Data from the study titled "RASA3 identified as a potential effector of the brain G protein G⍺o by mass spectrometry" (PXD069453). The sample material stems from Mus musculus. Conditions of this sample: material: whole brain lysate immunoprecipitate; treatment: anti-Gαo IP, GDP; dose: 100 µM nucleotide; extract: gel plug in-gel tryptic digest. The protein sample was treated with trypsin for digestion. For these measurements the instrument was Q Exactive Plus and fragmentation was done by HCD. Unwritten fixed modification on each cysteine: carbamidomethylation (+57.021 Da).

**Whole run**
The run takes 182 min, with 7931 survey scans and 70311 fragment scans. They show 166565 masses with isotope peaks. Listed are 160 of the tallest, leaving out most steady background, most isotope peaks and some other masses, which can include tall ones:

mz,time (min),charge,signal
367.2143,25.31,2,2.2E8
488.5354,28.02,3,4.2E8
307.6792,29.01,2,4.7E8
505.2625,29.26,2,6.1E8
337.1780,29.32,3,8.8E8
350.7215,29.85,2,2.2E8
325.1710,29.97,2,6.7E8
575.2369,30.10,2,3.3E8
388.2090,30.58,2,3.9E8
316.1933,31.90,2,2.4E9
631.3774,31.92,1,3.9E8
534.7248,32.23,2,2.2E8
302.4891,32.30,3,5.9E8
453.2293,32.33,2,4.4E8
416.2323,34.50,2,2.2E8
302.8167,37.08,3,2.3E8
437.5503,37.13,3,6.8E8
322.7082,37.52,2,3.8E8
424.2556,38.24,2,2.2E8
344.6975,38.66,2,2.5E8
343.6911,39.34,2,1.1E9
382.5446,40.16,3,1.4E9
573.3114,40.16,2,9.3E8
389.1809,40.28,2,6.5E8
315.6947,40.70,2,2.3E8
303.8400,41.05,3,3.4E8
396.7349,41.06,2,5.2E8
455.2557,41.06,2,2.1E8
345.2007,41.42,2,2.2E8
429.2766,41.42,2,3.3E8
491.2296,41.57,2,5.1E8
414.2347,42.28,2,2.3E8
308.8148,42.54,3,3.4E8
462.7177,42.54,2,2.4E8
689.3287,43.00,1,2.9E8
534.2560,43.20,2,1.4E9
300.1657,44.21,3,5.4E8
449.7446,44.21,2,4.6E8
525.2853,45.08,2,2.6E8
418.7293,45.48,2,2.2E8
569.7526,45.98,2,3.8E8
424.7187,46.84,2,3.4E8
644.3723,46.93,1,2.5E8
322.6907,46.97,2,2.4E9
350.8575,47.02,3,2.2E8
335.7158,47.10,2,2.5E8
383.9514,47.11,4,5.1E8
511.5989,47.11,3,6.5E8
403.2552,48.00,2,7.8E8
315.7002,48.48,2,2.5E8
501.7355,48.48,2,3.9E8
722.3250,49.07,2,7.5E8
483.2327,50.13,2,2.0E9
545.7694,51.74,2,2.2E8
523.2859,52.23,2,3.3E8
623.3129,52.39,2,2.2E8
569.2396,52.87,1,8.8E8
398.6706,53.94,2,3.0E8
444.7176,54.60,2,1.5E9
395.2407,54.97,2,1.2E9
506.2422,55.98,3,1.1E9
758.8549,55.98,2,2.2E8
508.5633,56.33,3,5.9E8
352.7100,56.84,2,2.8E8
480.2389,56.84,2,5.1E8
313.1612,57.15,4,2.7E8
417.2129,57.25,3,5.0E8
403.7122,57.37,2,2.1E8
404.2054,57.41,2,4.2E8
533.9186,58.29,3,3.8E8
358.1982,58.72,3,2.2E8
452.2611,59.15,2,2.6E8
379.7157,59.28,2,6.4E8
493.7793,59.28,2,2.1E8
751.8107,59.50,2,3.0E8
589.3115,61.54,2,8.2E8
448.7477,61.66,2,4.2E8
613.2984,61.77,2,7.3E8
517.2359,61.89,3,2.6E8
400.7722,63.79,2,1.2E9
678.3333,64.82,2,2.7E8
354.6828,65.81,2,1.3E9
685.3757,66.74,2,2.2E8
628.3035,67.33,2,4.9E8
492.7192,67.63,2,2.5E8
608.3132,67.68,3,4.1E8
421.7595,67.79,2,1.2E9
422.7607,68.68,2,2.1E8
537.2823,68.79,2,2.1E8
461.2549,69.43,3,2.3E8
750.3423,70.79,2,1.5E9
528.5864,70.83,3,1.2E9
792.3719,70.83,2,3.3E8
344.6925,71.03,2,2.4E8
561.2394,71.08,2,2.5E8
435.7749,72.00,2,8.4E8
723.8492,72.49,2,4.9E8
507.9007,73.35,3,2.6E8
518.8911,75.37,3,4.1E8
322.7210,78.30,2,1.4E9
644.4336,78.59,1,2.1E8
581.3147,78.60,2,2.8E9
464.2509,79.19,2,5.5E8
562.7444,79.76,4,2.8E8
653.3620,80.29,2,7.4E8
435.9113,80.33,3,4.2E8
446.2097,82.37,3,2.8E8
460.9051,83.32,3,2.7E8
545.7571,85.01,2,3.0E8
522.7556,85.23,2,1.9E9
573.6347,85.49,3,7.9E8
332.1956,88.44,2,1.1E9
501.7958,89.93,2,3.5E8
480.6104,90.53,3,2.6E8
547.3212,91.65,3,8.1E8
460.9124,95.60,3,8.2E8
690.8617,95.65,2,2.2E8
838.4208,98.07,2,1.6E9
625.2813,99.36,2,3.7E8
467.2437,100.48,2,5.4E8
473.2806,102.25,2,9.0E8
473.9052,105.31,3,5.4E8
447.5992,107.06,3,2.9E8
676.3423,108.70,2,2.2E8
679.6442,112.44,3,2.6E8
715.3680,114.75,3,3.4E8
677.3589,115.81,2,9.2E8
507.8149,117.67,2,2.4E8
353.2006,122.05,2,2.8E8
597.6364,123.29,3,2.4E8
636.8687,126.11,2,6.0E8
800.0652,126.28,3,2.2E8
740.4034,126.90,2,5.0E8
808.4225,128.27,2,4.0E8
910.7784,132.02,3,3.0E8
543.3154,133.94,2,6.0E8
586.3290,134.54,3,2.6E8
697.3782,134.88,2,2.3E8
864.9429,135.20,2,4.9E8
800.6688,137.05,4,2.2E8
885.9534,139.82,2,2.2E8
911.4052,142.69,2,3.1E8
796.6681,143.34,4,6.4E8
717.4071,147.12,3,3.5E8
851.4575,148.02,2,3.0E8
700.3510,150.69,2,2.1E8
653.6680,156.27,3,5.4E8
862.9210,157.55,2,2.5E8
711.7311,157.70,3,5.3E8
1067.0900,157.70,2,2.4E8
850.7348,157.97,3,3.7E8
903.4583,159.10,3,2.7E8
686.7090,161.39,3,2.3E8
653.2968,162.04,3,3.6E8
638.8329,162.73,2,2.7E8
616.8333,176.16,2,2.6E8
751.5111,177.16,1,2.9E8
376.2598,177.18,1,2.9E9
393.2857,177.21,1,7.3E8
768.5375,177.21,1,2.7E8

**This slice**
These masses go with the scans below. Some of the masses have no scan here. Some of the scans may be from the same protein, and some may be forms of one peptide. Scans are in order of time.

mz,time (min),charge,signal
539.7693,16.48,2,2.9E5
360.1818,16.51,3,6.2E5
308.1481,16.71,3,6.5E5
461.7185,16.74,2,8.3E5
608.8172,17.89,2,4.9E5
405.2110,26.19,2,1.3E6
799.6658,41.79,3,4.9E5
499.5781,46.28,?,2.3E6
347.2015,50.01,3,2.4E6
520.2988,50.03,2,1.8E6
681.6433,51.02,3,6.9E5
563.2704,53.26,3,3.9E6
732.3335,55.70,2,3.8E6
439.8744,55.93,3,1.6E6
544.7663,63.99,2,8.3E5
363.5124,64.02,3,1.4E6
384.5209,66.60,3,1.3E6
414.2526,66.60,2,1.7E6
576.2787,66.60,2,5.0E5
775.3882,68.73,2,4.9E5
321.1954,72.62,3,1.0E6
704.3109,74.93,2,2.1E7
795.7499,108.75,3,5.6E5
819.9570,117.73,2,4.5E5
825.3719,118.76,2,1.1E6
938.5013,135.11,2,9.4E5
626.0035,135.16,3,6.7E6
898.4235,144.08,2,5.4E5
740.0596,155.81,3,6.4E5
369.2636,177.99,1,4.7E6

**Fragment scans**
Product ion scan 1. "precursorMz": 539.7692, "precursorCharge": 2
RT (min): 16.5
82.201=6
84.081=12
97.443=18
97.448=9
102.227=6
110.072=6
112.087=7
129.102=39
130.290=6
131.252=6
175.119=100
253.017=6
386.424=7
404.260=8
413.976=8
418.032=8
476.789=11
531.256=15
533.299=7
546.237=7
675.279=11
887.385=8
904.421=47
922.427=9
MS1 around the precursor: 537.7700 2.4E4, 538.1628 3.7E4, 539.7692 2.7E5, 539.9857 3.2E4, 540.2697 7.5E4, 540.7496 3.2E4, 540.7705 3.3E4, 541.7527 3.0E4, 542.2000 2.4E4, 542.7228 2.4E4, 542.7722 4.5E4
Interpretation: RMEEETKR, 90%
Source protein: Phosphatidylinositol transfer protein alpha isoform (Pitpna, P53810)
Ions assigned: 175.119 = y1; 404.260 = y3; 533.299 = y4; 922.427 = y7; 546.237 = b4; 675.279 = b5; 904.421 = b7; 887.385 = b7-NH3; 531.256 = prec-NH3^2+; 84.081 = imm. K-NH3; 112.087 = imm. R-NH3

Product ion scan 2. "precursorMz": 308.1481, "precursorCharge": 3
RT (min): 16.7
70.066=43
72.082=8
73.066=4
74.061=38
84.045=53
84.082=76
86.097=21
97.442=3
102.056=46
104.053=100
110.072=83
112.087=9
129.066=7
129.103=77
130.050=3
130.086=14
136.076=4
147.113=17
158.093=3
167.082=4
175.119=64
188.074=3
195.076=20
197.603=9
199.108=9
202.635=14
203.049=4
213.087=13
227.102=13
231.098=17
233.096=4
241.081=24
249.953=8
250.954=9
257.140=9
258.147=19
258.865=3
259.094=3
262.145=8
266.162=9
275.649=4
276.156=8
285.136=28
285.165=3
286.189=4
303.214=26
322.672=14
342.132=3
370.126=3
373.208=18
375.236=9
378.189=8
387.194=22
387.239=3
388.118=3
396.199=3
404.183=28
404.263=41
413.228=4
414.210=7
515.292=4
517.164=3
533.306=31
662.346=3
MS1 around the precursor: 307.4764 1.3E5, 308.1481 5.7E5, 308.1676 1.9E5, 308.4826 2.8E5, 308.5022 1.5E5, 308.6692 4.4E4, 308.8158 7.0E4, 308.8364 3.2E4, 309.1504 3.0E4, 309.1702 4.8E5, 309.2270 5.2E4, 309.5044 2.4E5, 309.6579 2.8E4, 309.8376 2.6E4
Relative to scan 1, the neutral mass is about 156.10 Da lighter. Recurring here: scan 1's y1, y3 and y4.
Interpretation: MEEETKR, 99%
Source protein: Phosphatidylinositol transfer protein alpha isoform (Pitpna, P53810)
Ions assigned: 175.119 = y1; 303.214 = y2; 404.263 = y3; 202.635 = y3^2+; 533.306 = y4; 662.346 = y5; 396.199 = y6^2+; 158.093 = y1-NH3; 286.189 = y2-NH3; 387.239 = y3-NH3; 515.292 = y4-H2O; 322.672 = y5-H2O^2+; 387.194 = y6-H2O^2+; 233.096 = a2; 74.061 = imm. T; 84.045 = imm. E-H2O; 84.082 = imm. K-NH3; 102.056 = imm. E; 104.053 = imm. M; 112.087 = imm. R-NH3

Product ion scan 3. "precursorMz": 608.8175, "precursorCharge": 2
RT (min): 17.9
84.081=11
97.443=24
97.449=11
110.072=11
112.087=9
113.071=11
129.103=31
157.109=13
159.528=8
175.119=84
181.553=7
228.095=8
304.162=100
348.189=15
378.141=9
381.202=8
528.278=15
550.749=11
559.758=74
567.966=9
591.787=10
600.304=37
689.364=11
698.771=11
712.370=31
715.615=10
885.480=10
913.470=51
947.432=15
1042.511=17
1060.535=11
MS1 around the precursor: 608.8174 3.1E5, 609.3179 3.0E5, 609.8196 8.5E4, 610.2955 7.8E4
Interpretation: RIEEQKEER, 99%
Source protein: Misshapen-like kinase 1 (Mink1, Q9JM52)
Ions assigned: 175.119 = y1; 304.162 = y2; 689.364 = y5; 947.432 = y7; 1060.535 = y8; 528.278 = b4; 913.470 = b7; 1042.511 = b8; 157.109 = y1-H2O; 885.480 = a7; 600.304 = prec-NH3^2+; 84.081 = imm. K-NH3; 112.087 = imm. R-NH3

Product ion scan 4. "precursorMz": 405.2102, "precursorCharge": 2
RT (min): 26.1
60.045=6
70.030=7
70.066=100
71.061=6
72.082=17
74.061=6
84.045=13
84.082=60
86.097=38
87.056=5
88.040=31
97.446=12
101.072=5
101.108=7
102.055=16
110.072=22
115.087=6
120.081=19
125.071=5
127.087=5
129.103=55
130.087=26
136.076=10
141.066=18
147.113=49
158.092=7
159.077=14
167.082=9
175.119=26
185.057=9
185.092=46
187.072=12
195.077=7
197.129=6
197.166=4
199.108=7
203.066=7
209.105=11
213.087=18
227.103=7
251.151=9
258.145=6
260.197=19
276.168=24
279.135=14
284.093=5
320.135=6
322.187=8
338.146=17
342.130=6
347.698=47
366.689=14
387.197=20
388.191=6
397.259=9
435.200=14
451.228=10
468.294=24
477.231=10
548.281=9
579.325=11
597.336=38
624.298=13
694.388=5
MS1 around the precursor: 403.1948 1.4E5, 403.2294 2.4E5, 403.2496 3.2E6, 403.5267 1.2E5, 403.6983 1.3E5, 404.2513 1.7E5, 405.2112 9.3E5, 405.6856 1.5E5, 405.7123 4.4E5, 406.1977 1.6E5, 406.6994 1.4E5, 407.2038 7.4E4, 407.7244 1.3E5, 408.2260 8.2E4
Interpretation: DPEAHIK, 99%
Source protein: Misshapen-like kinase 1 (Mink1, Q9JM52)
Ions assigned: 147.113 = y1; 260.197 = y2; 397.259 = y3; 468.294 = y4; 597.336 = y5; 694.388 = y6; 347.698 = y6^2+; 213.087 = b2; 342.130 = b3; 129.103 = y1-H2O; 130.087 = y1-NH3; 579.325 = y5-H2O; 195.077 = b2-H2O; 88.040 = a1; 185.092 = a2; 199.108 = internal-PE-CO; 209.105 = internal-AH; 227.103 = internal-PE; 251.151 = internal-HI; 320.135 = internal-EAH-H2O; 322.187 = internal-AHI; 338.146 = internal-EAH; 435.200 = internal-PEAH; 451.228 = internal-EAHI; 548.281 = internal-PEAHI; 70.066 = imm. P; 84.045 = imm. E-H2O; 84.082 = imm. K-NH3; 86.097 = imm. L/I; 101.108 = imm. K; 102.055 = imm. E; 110.072 = imm. H

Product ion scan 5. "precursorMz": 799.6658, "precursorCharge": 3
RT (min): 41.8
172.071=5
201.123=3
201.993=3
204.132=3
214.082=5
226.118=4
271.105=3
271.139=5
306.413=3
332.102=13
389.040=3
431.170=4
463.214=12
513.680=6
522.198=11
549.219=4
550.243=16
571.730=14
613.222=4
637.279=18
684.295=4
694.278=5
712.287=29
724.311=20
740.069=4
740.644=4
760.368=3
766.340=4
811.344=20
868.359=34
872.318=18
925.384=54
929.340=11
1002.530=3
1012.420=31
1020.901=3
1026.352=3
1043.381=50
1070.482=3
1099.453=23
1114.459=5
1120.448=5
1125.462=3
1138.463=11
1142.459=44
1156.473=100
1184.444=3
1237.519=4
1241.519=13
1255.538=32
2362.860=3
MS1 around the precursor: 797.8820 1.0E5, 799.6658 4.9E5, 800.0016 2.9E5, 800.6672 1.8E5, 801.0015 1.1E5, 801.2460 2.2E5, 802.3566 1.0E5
Interpretation: GSDHTDVCGNVVGSSGGSSSSGGSDK, 99%
Source protein: Leucine zipper putative tumor suppressor 3 (Lzts3, A2AHG0)
Ions assigned: 463.214 = y5; 550.243 = y6; 637.279 = y7; 724.311 = y8; 811.344 = y9; 868.359 = y10; 925.384 = y11; 1012.420 = y12; 1099.453 = y13; 1156.473 = y14; 1255.538 = y15; 613.222 = b6; 712.287 = b7; 872.318 = b8; 929.340 = b9; 1043.381 = b10; 522.198 = b10^2+; 1142.459 = b11; 571.730 = b11^2+; 1241.519 = b12; 1138.463 = y14-H2O; 1237.519 = y15-H2O; 694.278 = b7-H2O; 1026.352 = b10-NH3; 513.680 = b10-NH3^2+; 684.295 = a7; 1114.459 = a11; 172.071 = internal-GN; 271.139 = internal-GNV; 332.102 = internal-CGN; 431.170 = internal-VCGN

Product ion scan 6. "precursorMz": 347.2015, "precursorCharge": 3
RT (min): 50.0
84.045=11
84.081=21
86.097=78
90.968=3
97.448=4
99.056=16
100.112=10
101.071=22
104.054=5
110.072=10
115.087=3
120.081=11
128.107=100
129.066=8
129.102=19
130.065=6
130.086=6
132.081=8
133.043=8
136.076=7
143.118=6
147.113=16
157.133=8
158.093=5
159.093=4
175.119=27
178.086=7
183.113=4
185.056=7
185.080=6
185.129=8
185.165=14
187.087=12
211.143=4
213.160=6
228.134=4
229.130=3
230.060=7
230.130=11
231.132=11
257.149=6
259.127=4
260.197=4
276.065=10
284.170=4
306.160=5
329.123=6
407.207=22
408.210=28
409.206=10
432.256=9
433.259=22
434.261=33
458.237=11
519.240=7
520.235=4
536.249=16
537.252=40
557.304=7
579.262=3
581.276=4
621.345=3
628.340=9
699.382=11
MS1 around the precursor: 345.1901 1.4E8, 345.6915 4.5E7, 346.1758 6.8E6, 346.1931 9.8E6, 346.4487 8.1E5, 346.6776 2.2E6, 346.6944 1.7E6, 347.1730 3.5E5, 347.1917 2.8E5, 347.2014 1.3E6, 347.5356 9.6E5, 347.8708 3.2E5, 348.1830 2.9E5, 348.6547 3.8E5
Interpretation: GAVLAAVSSHK, 99%
Source protein: Peripheral plasma membrane protein CASK (Cask, O70589)
Ions assigned: 147.113 = y1; 284.170 = y2; 458.237 = y4; 557.304 = y5; 628.340 = y6; 699.382 = y7; 129.066 = b2; 228.134 = b3; 129.102 = y1-H2O; 130.086 = y1-NH3; 306.160 = y6-NH3^2+; 101.071 = a2; 84.081 = imm. K-NH3; 86.097 = imm. L/I; 110.072 = imm. H

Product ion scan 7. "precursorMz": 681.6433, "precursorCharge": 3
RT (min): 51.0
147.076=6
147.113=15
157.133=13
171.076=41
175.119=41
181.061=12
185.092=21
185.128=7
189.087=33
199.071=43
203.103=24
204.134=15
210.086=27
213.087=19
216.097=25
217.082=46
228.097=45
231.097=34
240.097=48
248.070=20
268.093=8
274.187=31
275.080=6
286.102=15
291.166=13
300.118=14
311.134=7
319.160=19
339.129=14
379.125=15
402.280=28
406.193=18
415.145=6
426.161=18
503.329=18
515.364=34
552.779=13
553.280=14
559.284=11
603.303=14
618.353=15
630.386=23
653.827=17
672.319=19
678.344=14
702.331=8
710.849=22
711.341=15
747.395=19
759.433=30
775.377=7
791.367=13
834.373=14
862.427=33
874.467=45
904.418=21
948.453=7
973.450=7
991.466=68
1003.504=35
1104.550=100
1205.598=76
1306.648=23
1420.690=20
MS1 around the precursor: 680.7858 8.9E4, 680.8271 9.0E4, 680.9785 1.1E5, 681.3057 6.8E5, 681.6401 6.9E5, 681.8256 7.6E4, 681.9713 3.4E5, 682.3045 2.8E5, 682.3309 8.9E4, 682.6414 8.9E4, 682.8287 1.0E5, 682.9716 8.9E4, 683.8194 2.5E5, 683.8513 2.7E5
Interpretation: unassigned

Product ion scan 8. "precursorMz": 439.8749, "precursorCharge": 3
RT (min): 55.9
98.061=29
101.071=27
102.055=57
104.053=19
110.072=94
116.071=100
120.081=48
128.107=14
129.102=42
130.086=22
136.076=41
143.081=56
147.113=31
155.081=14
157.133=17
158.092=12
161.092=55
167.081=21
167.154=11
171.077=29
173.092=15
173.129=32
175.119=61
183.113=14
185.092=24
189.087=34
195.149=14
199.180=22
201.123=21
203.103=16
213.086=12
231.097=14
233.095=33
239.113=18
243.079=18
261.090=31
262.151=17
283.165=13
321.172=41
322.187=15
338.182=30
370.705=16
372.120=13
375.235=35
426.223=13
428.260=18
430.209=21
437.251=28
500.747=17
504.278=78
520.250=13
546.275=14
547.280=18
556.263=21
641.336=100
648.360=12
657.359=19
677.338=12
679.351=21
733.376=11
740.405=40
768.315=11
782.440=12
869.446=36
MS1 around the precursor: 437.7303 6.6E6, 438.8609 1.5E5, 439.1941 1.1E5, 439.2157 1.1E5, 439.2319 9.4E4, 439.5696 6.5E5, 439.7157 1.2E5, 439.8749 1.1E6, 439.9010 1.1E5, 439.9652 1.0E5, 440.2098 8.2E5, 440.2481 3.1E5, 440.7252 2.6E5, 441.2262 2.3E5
Interpretation: STEMEVHELSR, 99%
Source protein: Phosphatase and actin regulator 1 (Phactr1, Q2M3X8)
Ions assigned: 175.119 = y1; 262.151 = y2; 375.235 = y3; 504.278 = y4; 641.336 = y5; 321.172 = y5^2+; 740.405 = y6; 370.705 = y6^2+; 869.446 = y7; 500.747 = y8^2+; 189.087 = b2; 158.092 = y1-NH3; 426.223 = y7-H2O^2+; 556.263 = y9-H2O^2+; 171.077 = b2-H2O; 161.092 = a2; 102.055 = imm. E; 104.053 = imm. M; 110.072 = imm. H

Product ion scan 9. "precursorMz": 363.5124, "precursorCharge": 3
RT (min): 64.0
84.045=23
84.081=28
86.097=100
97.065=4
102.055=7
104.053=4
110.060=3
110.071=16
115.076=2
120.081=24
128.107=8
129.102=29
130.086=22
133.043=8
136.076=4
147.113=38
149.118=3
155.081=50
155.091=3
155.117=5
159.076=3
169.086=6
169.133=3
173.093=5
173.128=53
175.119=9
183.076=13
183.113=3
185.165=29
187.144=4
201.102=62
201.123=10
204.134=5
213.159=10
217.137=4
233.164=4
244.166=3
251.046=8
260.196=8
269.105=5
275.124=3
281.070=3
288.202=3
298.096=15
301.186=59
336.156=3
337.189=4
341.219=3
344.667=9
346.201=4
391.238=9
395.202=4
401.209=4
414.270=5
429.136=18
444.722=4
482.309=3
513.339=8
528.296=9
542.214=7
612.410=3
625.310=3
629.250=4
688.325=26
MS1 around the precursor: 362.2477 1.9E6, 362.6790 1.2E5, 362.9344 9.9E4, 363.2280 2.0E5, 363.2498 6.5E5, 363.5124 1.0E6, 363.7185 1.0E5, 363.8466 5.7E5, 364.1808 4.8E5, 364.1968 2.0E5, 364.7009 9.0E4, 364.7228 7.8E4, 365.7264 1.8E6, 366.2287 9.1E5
Interpretation: EASICHMLK, 99%
Source protein: Peripheral plasma membrane protein CASK (Cask, O70589)
Ions assigned: 147.113 = y1; 260.196 = y2; 391.238 = y3; 528.296 = y4; 688.325 = y5; 344.667 = y5^2+; 444.722 = y7^2+; 129.102 = y1-H2O; 130.086 = y1-NH3; 336.156 = y5-NH3^2+; 183.076 = b2-H2O; 102.055 = a1; 173.093 = a2; 429.136 = internal-CHM; 84.045 = imm. E-H2O; 84.081 = imm. K-NH3; 86.097 = imm. L/I; 104.053 = imm. M; 110.071 = imm. H; 133.043 = imm. C(cam)

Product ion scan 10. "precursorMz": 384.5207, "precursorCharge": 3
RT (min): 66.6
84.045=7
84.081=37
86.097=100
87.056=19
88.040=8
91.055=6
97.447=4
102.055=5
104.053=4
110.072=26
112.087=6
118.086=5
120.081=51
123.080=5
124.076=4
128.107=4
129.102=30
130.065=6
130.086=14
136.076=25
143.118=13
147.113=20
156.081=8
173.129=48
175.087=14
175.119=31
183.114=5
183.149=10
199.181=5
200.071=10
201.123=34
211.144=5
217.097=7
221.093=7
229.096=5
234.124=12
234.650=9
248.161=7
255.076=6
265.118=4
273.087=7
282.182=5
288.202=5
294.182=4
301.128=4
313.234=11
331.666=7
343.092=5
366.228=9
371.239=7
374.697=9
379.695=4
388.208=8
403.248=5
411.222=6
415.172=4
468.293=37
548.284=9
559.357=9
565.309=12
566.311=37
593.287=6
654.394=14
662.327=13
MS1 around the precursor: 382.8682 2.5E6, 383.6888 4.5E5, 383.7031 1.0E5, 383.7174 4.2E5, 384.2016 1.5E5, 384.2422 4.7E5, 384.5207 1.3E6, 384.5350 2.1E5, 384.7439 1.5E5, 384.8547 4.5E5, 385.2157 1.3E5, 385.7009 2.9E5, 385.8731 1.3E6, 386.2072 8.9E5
Interpretation: NFDINHYTK, 99%
Source protein: Syndetin (Vps50, Q8CI71)
Ions assigned: 147.113 = y1; 248.161 = y2; 411.222 = y3; 548.284 = y4; 662.327 = y5; 331.666 = y5^2+; 388.208 = y6^2+; 129.102 = y1-H2O; 130.086 = y1-NH3; 379.695 = y6-NH3^2+; 87.056 = a1; 234.124 = a2; 415.172 = internal-NHY; 84.081 = imm. K-NH3; 86.097 = imm. L/I; 88.040 = imm. D; 110.072 = imm. H; 120.081 = imm. F; 136.076 = imm. Y

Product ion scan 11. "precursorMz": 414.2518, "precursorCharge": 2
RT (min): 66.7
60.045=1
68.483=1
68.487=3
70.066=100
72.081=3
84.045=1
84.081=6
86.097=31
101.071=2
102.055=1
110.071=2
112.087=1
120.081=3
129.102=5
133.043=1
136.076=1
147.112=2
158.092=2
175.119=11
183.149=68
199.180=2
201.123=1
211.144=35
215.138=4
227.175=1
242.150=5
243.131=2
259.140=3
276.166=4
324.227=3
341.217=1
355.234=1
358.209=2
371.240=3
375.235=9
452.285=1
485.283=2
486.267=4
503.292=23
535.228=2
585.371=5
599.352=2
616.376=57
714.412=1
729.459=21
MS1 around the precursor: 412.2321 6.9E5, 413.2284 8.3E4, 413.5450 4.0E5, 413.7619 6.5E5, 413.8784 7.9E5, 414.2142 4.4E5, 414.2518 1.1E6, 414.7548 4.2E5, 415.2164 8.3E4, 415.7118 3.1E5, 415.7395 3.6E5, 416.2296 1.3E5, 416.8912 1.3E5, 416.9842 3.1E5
Interpretation: LETLPVR, 50%; LEPLLSR, 15%; none of these, 35%
Source protein: Leucine zipper putative tumor suppressor 3 (Lzts3, A2AHG0), if the peptide is right
Ions assigned (best match): 175.119 = y1; 371.240 = y3; 585.371 = y5; 714.412 = y6; 243.131 = b2; 158.092 = y1-NH3; 215.138 = a2; 70.066 = imm. P; 72.081 = imm. V; 84.045 = imm. E-H2O; 86.097 = imm. L/I; 102.055 = imm. E; 112.087 = imm. R-NH3

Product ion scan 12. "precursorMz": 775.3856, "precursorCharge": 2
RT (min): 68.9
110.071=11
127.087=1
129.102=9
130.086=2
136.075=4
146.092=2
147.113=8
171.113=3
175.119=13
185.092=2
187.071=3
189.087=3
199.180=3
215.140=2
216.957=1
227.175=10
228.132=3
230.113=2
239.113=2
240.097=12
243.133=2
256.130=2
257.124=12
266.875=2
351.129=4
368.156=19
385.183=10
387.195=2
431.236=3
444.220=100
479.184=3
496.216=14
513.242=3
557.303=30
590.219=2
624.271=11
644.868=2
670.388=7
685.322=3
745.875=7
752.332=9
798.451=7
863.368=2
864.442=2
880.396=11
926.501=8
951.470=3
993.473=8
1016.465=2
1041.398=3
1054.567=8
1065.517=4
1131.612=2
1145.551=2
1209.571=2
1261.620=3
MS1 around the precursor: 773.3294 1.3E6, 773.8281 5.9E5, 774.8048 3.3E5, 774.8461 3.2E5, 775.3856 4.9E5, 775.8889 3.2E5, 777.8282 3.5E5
Interpretation: [Gln->pyro-Glu]-QQQQQQQILPGDR, 90%
Source protein: Misshapen-like kinase 1 (Mink1, Q9JM52)
Ions assigned: 175.119 = y1; 444.220 = y4; 557.303 = y5; 670.388 = y6; 798.451 = y7; 926.501 = y8; 1054.567 = y9; 240.097 = b2; 368.156 = b3; 496.216 = b4; 624.271 = b5; 752.332 = b6; 880.396 = b7; 993.473 = b8; 351.129 = b3-NH3; 479.184 = b4-NH3; 863.368 = b7-NH3; 199.180 = internal-IL-CO; 227.175 = internal-IL; 257.124 = internal-QQ; 385.183 = internal-QQQ; 513.242 = internal-QQQQ

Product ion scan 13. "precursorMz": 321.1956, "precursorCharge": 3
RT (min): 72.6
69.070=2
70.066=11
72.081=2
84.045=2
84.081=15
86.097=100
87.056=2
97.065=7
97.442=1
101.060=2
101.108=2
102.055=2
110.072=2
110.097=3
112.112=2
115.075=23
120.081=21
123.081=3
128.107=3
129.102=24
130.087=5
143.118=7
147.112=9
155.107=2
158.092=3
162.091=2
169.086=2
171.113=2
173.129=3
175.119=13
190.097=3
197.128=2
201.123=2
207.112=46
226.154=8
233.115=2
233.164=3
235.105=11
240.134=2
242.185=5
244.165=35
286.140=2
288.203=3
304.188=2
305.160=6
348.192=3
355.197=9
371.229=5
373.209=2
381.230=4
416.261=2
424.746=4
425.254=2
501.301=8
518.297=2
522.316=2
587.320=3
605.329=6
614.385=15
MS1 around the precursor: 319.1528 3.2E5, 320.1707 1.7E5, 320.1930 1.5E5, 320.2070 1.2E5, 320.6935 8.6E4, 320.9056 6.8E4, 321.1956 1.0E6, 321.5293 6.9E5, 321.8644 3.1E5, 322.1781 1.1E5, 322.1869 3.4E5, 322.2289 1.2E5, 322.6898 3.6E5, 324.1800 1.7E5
Interpretation: LSFLKEPK, 99%
Source protein: Ankyrin-3 (Ank3, G5E8K5)
Ions assigned: 147.112 = y1; 244.165 = y2; 373.209 = y3; 501.301 = y4; 614.385 = y5; 381.230 = y6^2+; 424.746 = y7^2+; 201.123 = b2; 348.192 = b3; 129.102 = y1-H2O; 130.087 = y1-NH3; 226.154 = y2-H2O; 355.197 = y3-H2O; 173.129 = a2; 207.112 = internal-SF-CO; 235.105 = internal-SF; 242.185 = internal-LK; 371.229 = internal-LKE; 518.297 = internal-FLKE; 70.066 = imm. P; 84.045 = imm. E-H2O; 84.081 = imm. K-NH3; 86.097 = imm. L/I; 101.108 = imm. K; 102.055 = imm. E; 120.081 = imm. F

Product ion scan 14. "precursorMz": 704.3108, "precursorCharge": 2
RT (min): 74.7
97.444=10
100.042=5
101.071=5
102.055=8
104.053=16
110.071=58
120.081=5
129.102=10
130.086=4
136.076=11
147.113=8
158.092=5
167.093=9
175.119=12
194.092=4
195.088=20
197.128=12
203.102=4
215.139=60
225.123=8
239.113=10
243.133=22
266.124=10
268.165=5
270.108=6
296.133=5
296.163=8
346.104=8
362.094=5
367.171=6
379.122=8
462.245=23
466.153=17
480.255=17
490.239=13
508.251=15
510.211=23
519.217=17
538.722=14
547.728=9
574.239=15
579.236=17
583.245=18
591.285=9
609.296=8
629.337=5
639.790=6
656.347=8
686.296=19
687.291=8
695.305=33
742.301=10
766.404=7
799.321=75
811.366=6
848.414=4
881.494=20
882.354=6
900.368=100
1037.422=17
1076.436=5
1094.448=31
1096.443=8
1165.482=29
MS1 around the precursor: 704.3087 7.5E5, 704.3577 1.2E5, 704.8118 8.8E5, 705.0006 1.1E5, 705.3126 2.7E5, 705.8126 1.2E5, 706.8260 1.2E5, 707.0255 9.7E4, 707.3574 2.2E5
Interpretation: none found

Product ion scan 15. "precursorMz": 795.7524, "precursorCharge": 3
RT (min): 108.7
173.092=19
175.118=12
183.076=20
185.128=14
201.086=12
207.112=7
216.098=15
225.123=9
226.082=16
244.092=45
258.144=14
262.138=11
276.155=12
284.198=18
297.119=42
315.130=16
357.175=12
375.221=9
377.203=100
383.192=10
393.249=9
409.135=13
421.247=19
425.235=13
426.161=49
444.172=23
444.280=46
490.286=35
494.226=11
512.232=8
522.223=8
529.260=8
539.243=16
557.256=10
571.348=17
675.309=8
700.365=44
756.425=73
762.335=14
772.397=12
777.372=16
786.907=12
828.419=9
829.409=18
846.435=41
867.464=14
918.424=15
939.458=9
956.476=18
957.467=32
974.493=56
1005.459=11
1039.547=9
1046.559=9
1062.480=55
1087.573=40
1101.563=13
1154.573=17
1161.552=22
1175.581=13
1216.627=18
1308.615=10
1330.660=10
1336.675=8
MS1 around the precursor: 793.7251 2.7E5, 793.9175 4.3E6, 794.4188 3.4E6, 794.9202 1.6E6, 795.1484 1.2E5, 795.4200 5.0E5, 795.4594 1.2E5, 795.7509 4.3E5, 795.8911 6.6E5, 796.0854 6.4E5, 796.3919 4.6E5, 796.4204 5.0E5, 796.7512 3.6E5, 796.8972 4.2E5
Interpretation: AISSEGARPAVDLSFQPSQPLSK, 90%
Source protein: Tuberin (Tsc2, Q61037)
Ions assigned: 444.280 = y4; 756.425 = y7; 185.128 = b2; 772.397 = b8; 1039.547 = b11; 1154.573 = b12; 867.464 = y8-NH3; 1101.563 = y10-NH3; 1336.675 = b14-H2O

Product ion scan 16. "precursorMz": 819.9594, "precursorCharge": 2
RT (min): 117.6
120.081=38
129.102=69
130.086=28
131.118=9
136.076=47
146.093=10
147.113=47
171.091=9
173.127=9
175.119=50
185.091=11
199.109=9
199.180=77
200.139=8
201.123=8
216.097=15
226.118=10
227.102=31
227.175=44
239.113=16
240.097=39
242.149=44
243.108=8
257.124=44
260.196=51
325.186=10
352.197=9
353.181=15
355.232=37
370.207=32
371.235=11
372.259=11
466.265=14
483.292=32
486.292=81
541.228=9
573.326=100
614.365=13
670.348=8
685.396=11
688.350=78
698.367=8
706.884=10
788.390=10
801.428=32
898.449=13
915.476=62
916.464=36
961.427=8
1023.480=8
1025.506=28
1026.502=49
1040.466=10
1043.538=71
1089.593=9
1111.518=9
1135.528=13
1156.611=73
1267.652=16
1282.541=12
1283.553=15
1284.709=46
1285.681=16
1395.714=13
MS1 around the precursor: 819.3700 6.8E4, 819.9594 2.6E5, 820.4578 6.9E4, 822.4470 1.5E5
Interpretation: LLQQLQNLDSPELK, 99%
Source protein: Tuberin (Tsc2, Q61037)
Ions assigned: 147.113 = y1; 260.196 = y2; 486.292 = y4; 573.326 = y5; 688.350 = y6; 801.428 = y7; 915.476 = y8; 1043.538 = y9; 1156.611 = y10; 706.884 = y12^2+; 227.175 = b2; 355.232 = b3; 483.292 = b4; 129.102 = y1-H2O; 130.086 = y1-NH3; 371.235 = y3-H2O; 670.348 = y6-H2O; 898.449 = y8-NH3; 1026.502 = y9-NH3; 1267.652 = y11-NH3; 1395.714 = y12-NH3; 698.367 = y12-NH3^2+; 466.265 = b4-NH3; 199.180 = a2; 185.091 = internal-SP; 199.109 = internal-PE-CO; 227.102 = internal-PE; 242.149 = internal-LQ; 243.108 = internal-QN; 257.124 = internal-QQ; 370.207 = internal-LQQ

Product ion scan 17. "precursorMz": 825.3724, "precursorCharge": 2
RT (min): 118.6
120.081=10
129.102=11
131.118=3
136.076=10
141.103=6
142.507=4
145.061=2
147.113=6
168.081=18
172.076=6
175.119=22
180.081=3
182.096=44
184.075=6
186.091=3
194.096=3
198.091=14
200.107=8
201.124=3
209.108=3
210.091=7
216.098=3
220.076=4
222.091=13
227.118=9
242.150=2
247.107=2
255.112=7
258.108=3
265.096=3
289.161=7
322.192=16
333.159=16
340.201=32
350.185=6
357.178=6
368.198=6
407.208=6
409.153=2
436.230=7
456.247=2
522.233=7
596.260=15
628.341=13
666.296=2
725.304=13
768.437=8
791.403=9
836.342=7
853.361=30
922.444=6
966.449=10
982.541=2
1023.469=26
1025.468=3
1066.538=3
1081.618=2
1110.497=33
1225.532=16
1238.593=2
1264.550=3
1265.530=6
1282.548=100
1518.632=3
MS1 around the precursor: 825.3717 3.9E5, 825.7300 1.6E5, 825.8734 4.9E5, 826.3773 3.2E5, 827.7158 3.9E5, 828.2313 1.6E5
Interpretation: no peptide assigned

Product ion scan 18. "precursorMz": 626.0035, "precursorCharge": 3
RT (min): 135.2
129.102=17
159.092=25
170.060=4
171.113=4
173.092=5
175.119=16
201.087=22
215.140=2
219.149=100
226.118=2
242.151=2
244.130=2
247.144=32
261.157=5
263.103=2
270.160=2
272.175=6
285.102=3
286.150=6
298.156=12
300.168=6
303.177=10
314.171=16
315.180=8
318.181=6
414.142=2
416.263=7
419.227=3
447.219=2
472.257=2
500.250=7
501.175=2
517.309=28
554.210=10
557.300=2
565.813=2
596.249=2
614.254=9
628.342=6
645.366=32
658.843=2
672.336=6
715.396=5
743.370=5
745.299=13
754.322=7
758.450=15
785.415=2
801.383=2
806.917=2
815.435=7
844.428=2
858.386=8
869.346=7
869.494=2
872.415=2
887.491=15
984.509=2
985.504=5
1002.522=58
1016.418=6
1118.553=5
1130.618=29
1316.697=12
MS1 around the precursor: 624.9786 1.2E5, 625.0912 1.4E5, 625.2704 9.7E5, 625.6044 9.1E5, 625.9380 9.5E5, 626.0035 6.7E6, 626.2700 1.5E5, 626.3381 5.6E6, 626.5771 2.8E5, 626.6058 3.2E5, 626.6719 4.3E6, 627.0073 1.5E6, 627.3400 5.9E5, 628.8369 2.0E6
Interpretation: FVAELWKDEIQTIQR, 99%
Source protein: Myosin-10 (Myh10, Q5SV64)
Ions assigned: 175.119 = y1; 303.177 = y2; 416.263 = y3; 517.309 = y4; 645.366 = y5; 758.450 = y6; 887.491 = y7; 1002.522 = y8; 1130.618 = y9; 565.813 = y9^2+; 1316.697 = y10; 658.843 = y10^2+; 715.396 = y11^2+; 815.435 = y13^2+; 247.144 = b2; 318.181 = b3; 447.219 = b4; 1118.553 = b9; 286.150 = y2-NH3; 628.342 = y5-NH3; 869.494 = y7-H2O; 984.509 = y8-H2O; 985.504 = y8-NH3; 557.300 = y9-NH3^2+; 806.917 = y13-NH3^2+; 300.168 = b3-H2O; 219.149 = a2; 419.227 = a4; 171.113 = internal-VA; 173.092 = internal-AE-CO; 201.087 = internal-AE; 215.140 = internal-TI; 242.151 = internal-IQ; 244.130 = internal-KD; 314.171 = internal-AEL; 315.180 = internal-WK; 500.250 = internal-AELW; 159.092 = imm. W

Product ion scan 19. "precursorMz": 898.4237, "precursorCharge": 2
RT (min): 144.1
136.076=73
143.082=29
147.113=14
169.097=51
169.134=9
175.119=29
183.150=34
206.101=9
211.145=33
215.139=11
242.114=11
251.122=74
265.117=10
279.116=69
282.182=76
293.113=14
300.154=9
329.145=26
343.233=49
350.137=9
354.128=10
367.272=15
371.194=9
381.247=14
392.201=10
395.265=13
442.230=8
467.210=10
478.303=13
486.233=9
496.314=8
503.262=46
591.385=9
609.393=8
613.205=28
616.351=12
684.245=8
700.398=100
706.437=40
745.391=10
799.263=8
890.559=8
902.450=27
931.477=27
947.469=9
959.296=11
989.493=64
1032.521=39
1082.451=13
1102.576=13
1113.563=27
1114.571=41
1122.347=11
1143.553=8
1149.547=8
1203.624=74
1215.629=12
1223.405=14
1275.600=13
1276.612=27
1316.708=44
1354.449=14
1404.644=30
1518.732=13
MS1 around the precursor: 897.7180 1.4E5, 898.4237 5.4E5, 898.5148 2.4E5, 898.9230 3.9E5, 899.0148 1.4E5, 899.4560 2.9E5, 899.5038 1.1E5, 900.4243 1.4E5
Interpretation: MFLENETWELCPVK, 99%
Source protein: Syndetin (Vps50, Q8CI71)
Ions assigned: 147.113 = y1; 343.233 = y3; 503.262 = y4; 616.351 = y5; 745.391 = y6; 931.477 = y7; 1032.521 = y8; 1275.600 = y10; 1404.644 = y11; 279.116 = b2; 392.201 = b3; 486.233 = y4-NH3; 1143.553 = y9-H2O; 251.122 = a2

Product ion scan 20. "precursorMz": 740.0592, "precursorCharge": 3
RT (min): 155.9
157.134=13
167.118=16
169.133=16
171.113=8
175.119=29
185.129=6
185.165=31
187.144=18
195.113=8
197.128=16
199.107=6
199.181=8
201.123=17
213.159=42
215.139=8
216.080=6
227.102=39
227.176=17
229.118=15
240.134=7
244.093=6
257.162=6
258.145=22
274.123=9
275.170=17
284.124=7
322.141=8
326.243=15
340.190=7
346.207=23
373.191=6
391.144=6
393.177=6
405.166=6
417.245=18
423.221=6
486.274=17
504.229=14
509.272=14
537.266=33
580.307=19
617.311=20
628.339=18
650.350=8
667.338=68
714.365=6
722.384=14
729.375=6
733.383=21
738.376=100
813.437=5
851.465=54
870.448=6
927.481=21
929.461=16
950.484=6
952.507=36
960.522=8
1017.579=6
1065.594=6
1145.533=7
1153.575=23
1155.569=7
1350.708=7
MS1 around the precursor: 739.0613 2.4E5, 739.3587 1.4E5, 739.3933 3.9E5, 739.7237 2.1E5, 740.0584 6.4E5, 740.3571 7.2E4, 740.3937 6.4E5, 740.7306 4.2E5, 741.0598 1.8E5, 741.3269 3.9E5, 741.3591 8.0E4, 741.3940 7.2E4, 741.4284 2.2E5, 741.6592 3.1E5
Interpretation: VLICMPVGGPELTLASYAAQK, 99%
Source protein: Phosphatase and actin regulator 1 (Phactr1, Q2M3X8)
Ions assigned: 275.170 = y2; 346.207 = y3; 417.245 = y4; 580.307 = y5; 667.338 = y6; 738.376 = y7; 851.465 = y8; 952.507 = y9; 1065.594 = y10; 213.159 = b2; 326.243 = b3; 486.274 = b4; 617.311 = b5; 714.365 = b6; 813.437 = b7; 870.448 = b8; 927.481 = b9; 1153.575 = b11; 257.162 = y2-H2O; 258.145 = y2-NH3; 185.165 = a2; 157.134 = internal-LA-CO; 169.133 = internal-PV-CO; 185.129 = internal-LA; 187.144 = internal-LT-CO; 197.128 = internal-PV; 199.107 = internal-PE-CO; 199.181 = internal-LI-CO; 215.139 = internal-LT; 227.102 = internal-PE; 227.176 = internal-LI; 274.123 = internal-IC; 284.124 = internal-GPE; 322.141 = internal-ASY; 393.177 = internal-ASYA; 537.266 = internal-PVGGPE

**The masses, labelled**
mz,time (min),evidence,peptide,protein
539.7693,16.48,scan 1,RMEEETKR,Pitpna
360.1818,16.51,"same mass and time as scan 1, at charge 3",RMEEETKR,Pitpna
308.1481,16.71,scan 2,MEEETKR,Pitpna
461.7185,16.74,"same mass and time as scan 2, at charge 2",MEEETKR,Pitpna
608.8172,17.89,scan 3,RIEEQKEER,Mink1
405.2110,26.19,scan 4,DPEAHIK,Mink1
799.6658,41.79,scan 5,GSDHTDVCGNVVGSSGGSSSSGGSDK,Lzts3
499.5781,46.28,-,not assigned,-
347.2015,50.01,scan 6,GAVLAAVSSHK,Cask
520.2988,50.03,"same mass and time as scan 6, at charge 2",GAVLAAVSSHK,Cask
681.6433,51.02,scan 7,not assigned,-
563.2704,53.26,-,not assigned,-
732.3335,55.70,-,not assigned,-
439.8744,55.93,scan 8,STEMEVHELSR,Phactr1
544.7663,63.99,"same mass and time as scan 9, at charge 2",EASICHMLK,Cask
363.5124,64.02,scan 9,EASICHMLK,Cask
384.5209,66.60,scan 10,NFDINHYTK,Vps50
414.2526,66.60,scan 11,LETLPVR (only a guess),"Lzts3, if the peptide is right"
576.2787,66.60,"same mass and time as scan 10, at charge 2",NFDINHYTK,Vps50
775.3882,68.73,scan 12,[Gln->pyro-Glu]-QQQQQQQILPGDR,Mink1
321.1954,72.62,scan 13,LSFLKEPK,Ank3
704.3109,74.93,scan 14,not assigned,-
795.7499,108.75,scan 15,AISSEGARPAVDLSFQPSQPLSK,Tsc2
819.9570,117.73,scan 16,LLQQLQNLDSPELK,Tsc2
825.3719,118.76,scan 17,not assigned,-
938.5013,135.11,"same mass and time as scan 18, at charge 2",FVAELWKDEIQTIQR,Myh10
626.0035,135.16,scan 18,FVAELWKDEIQTIQR,Myh10
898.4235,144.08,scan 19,MFLENETWELCPVK,Vps50
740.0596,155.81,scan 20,VLICMPVGGPELTLASYAAQK,Phactr1
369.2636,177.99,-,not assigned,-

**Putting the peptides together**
- Scans 1 and 2: 2 peptides of Phosphatidylinositol transfer protein alpha isoform (Pitpna, P53810). These scans cover residues 246-253 of its 271 residues.
- Scans 3, 4 and 12: 3 peptides of Misshapen-like kinase 1 (Mink1, Q9JM52). These scans cover residues 382-388, 397-405 and 491-503 of its 1308 residues.
- Scans 6 and 9: 2 peptides of Peripheral plasma membrane protein CASK (Cask, O70589). These scans cover residues 62-70 and 306-316 of its 926 residues.
- Scans 8 and 20: 2 peptides of Phosphatase and actin regulator 1 (Phactr1, Q2M3X8). These scans cover residues 245-265 and 562-572 of its 580 residues.
- Scans 10 and 19: 2 peptides of Syndetin (Vps50, Q8CI71). These scans cover residues 247-255 and 462-475 of its 964 residues.
- Scans 15 and 16: 2 peptides of Tuberin (Tsc2, Q61037). These scans cover residues 368-381 and 1363-1385 of its 1814 residues.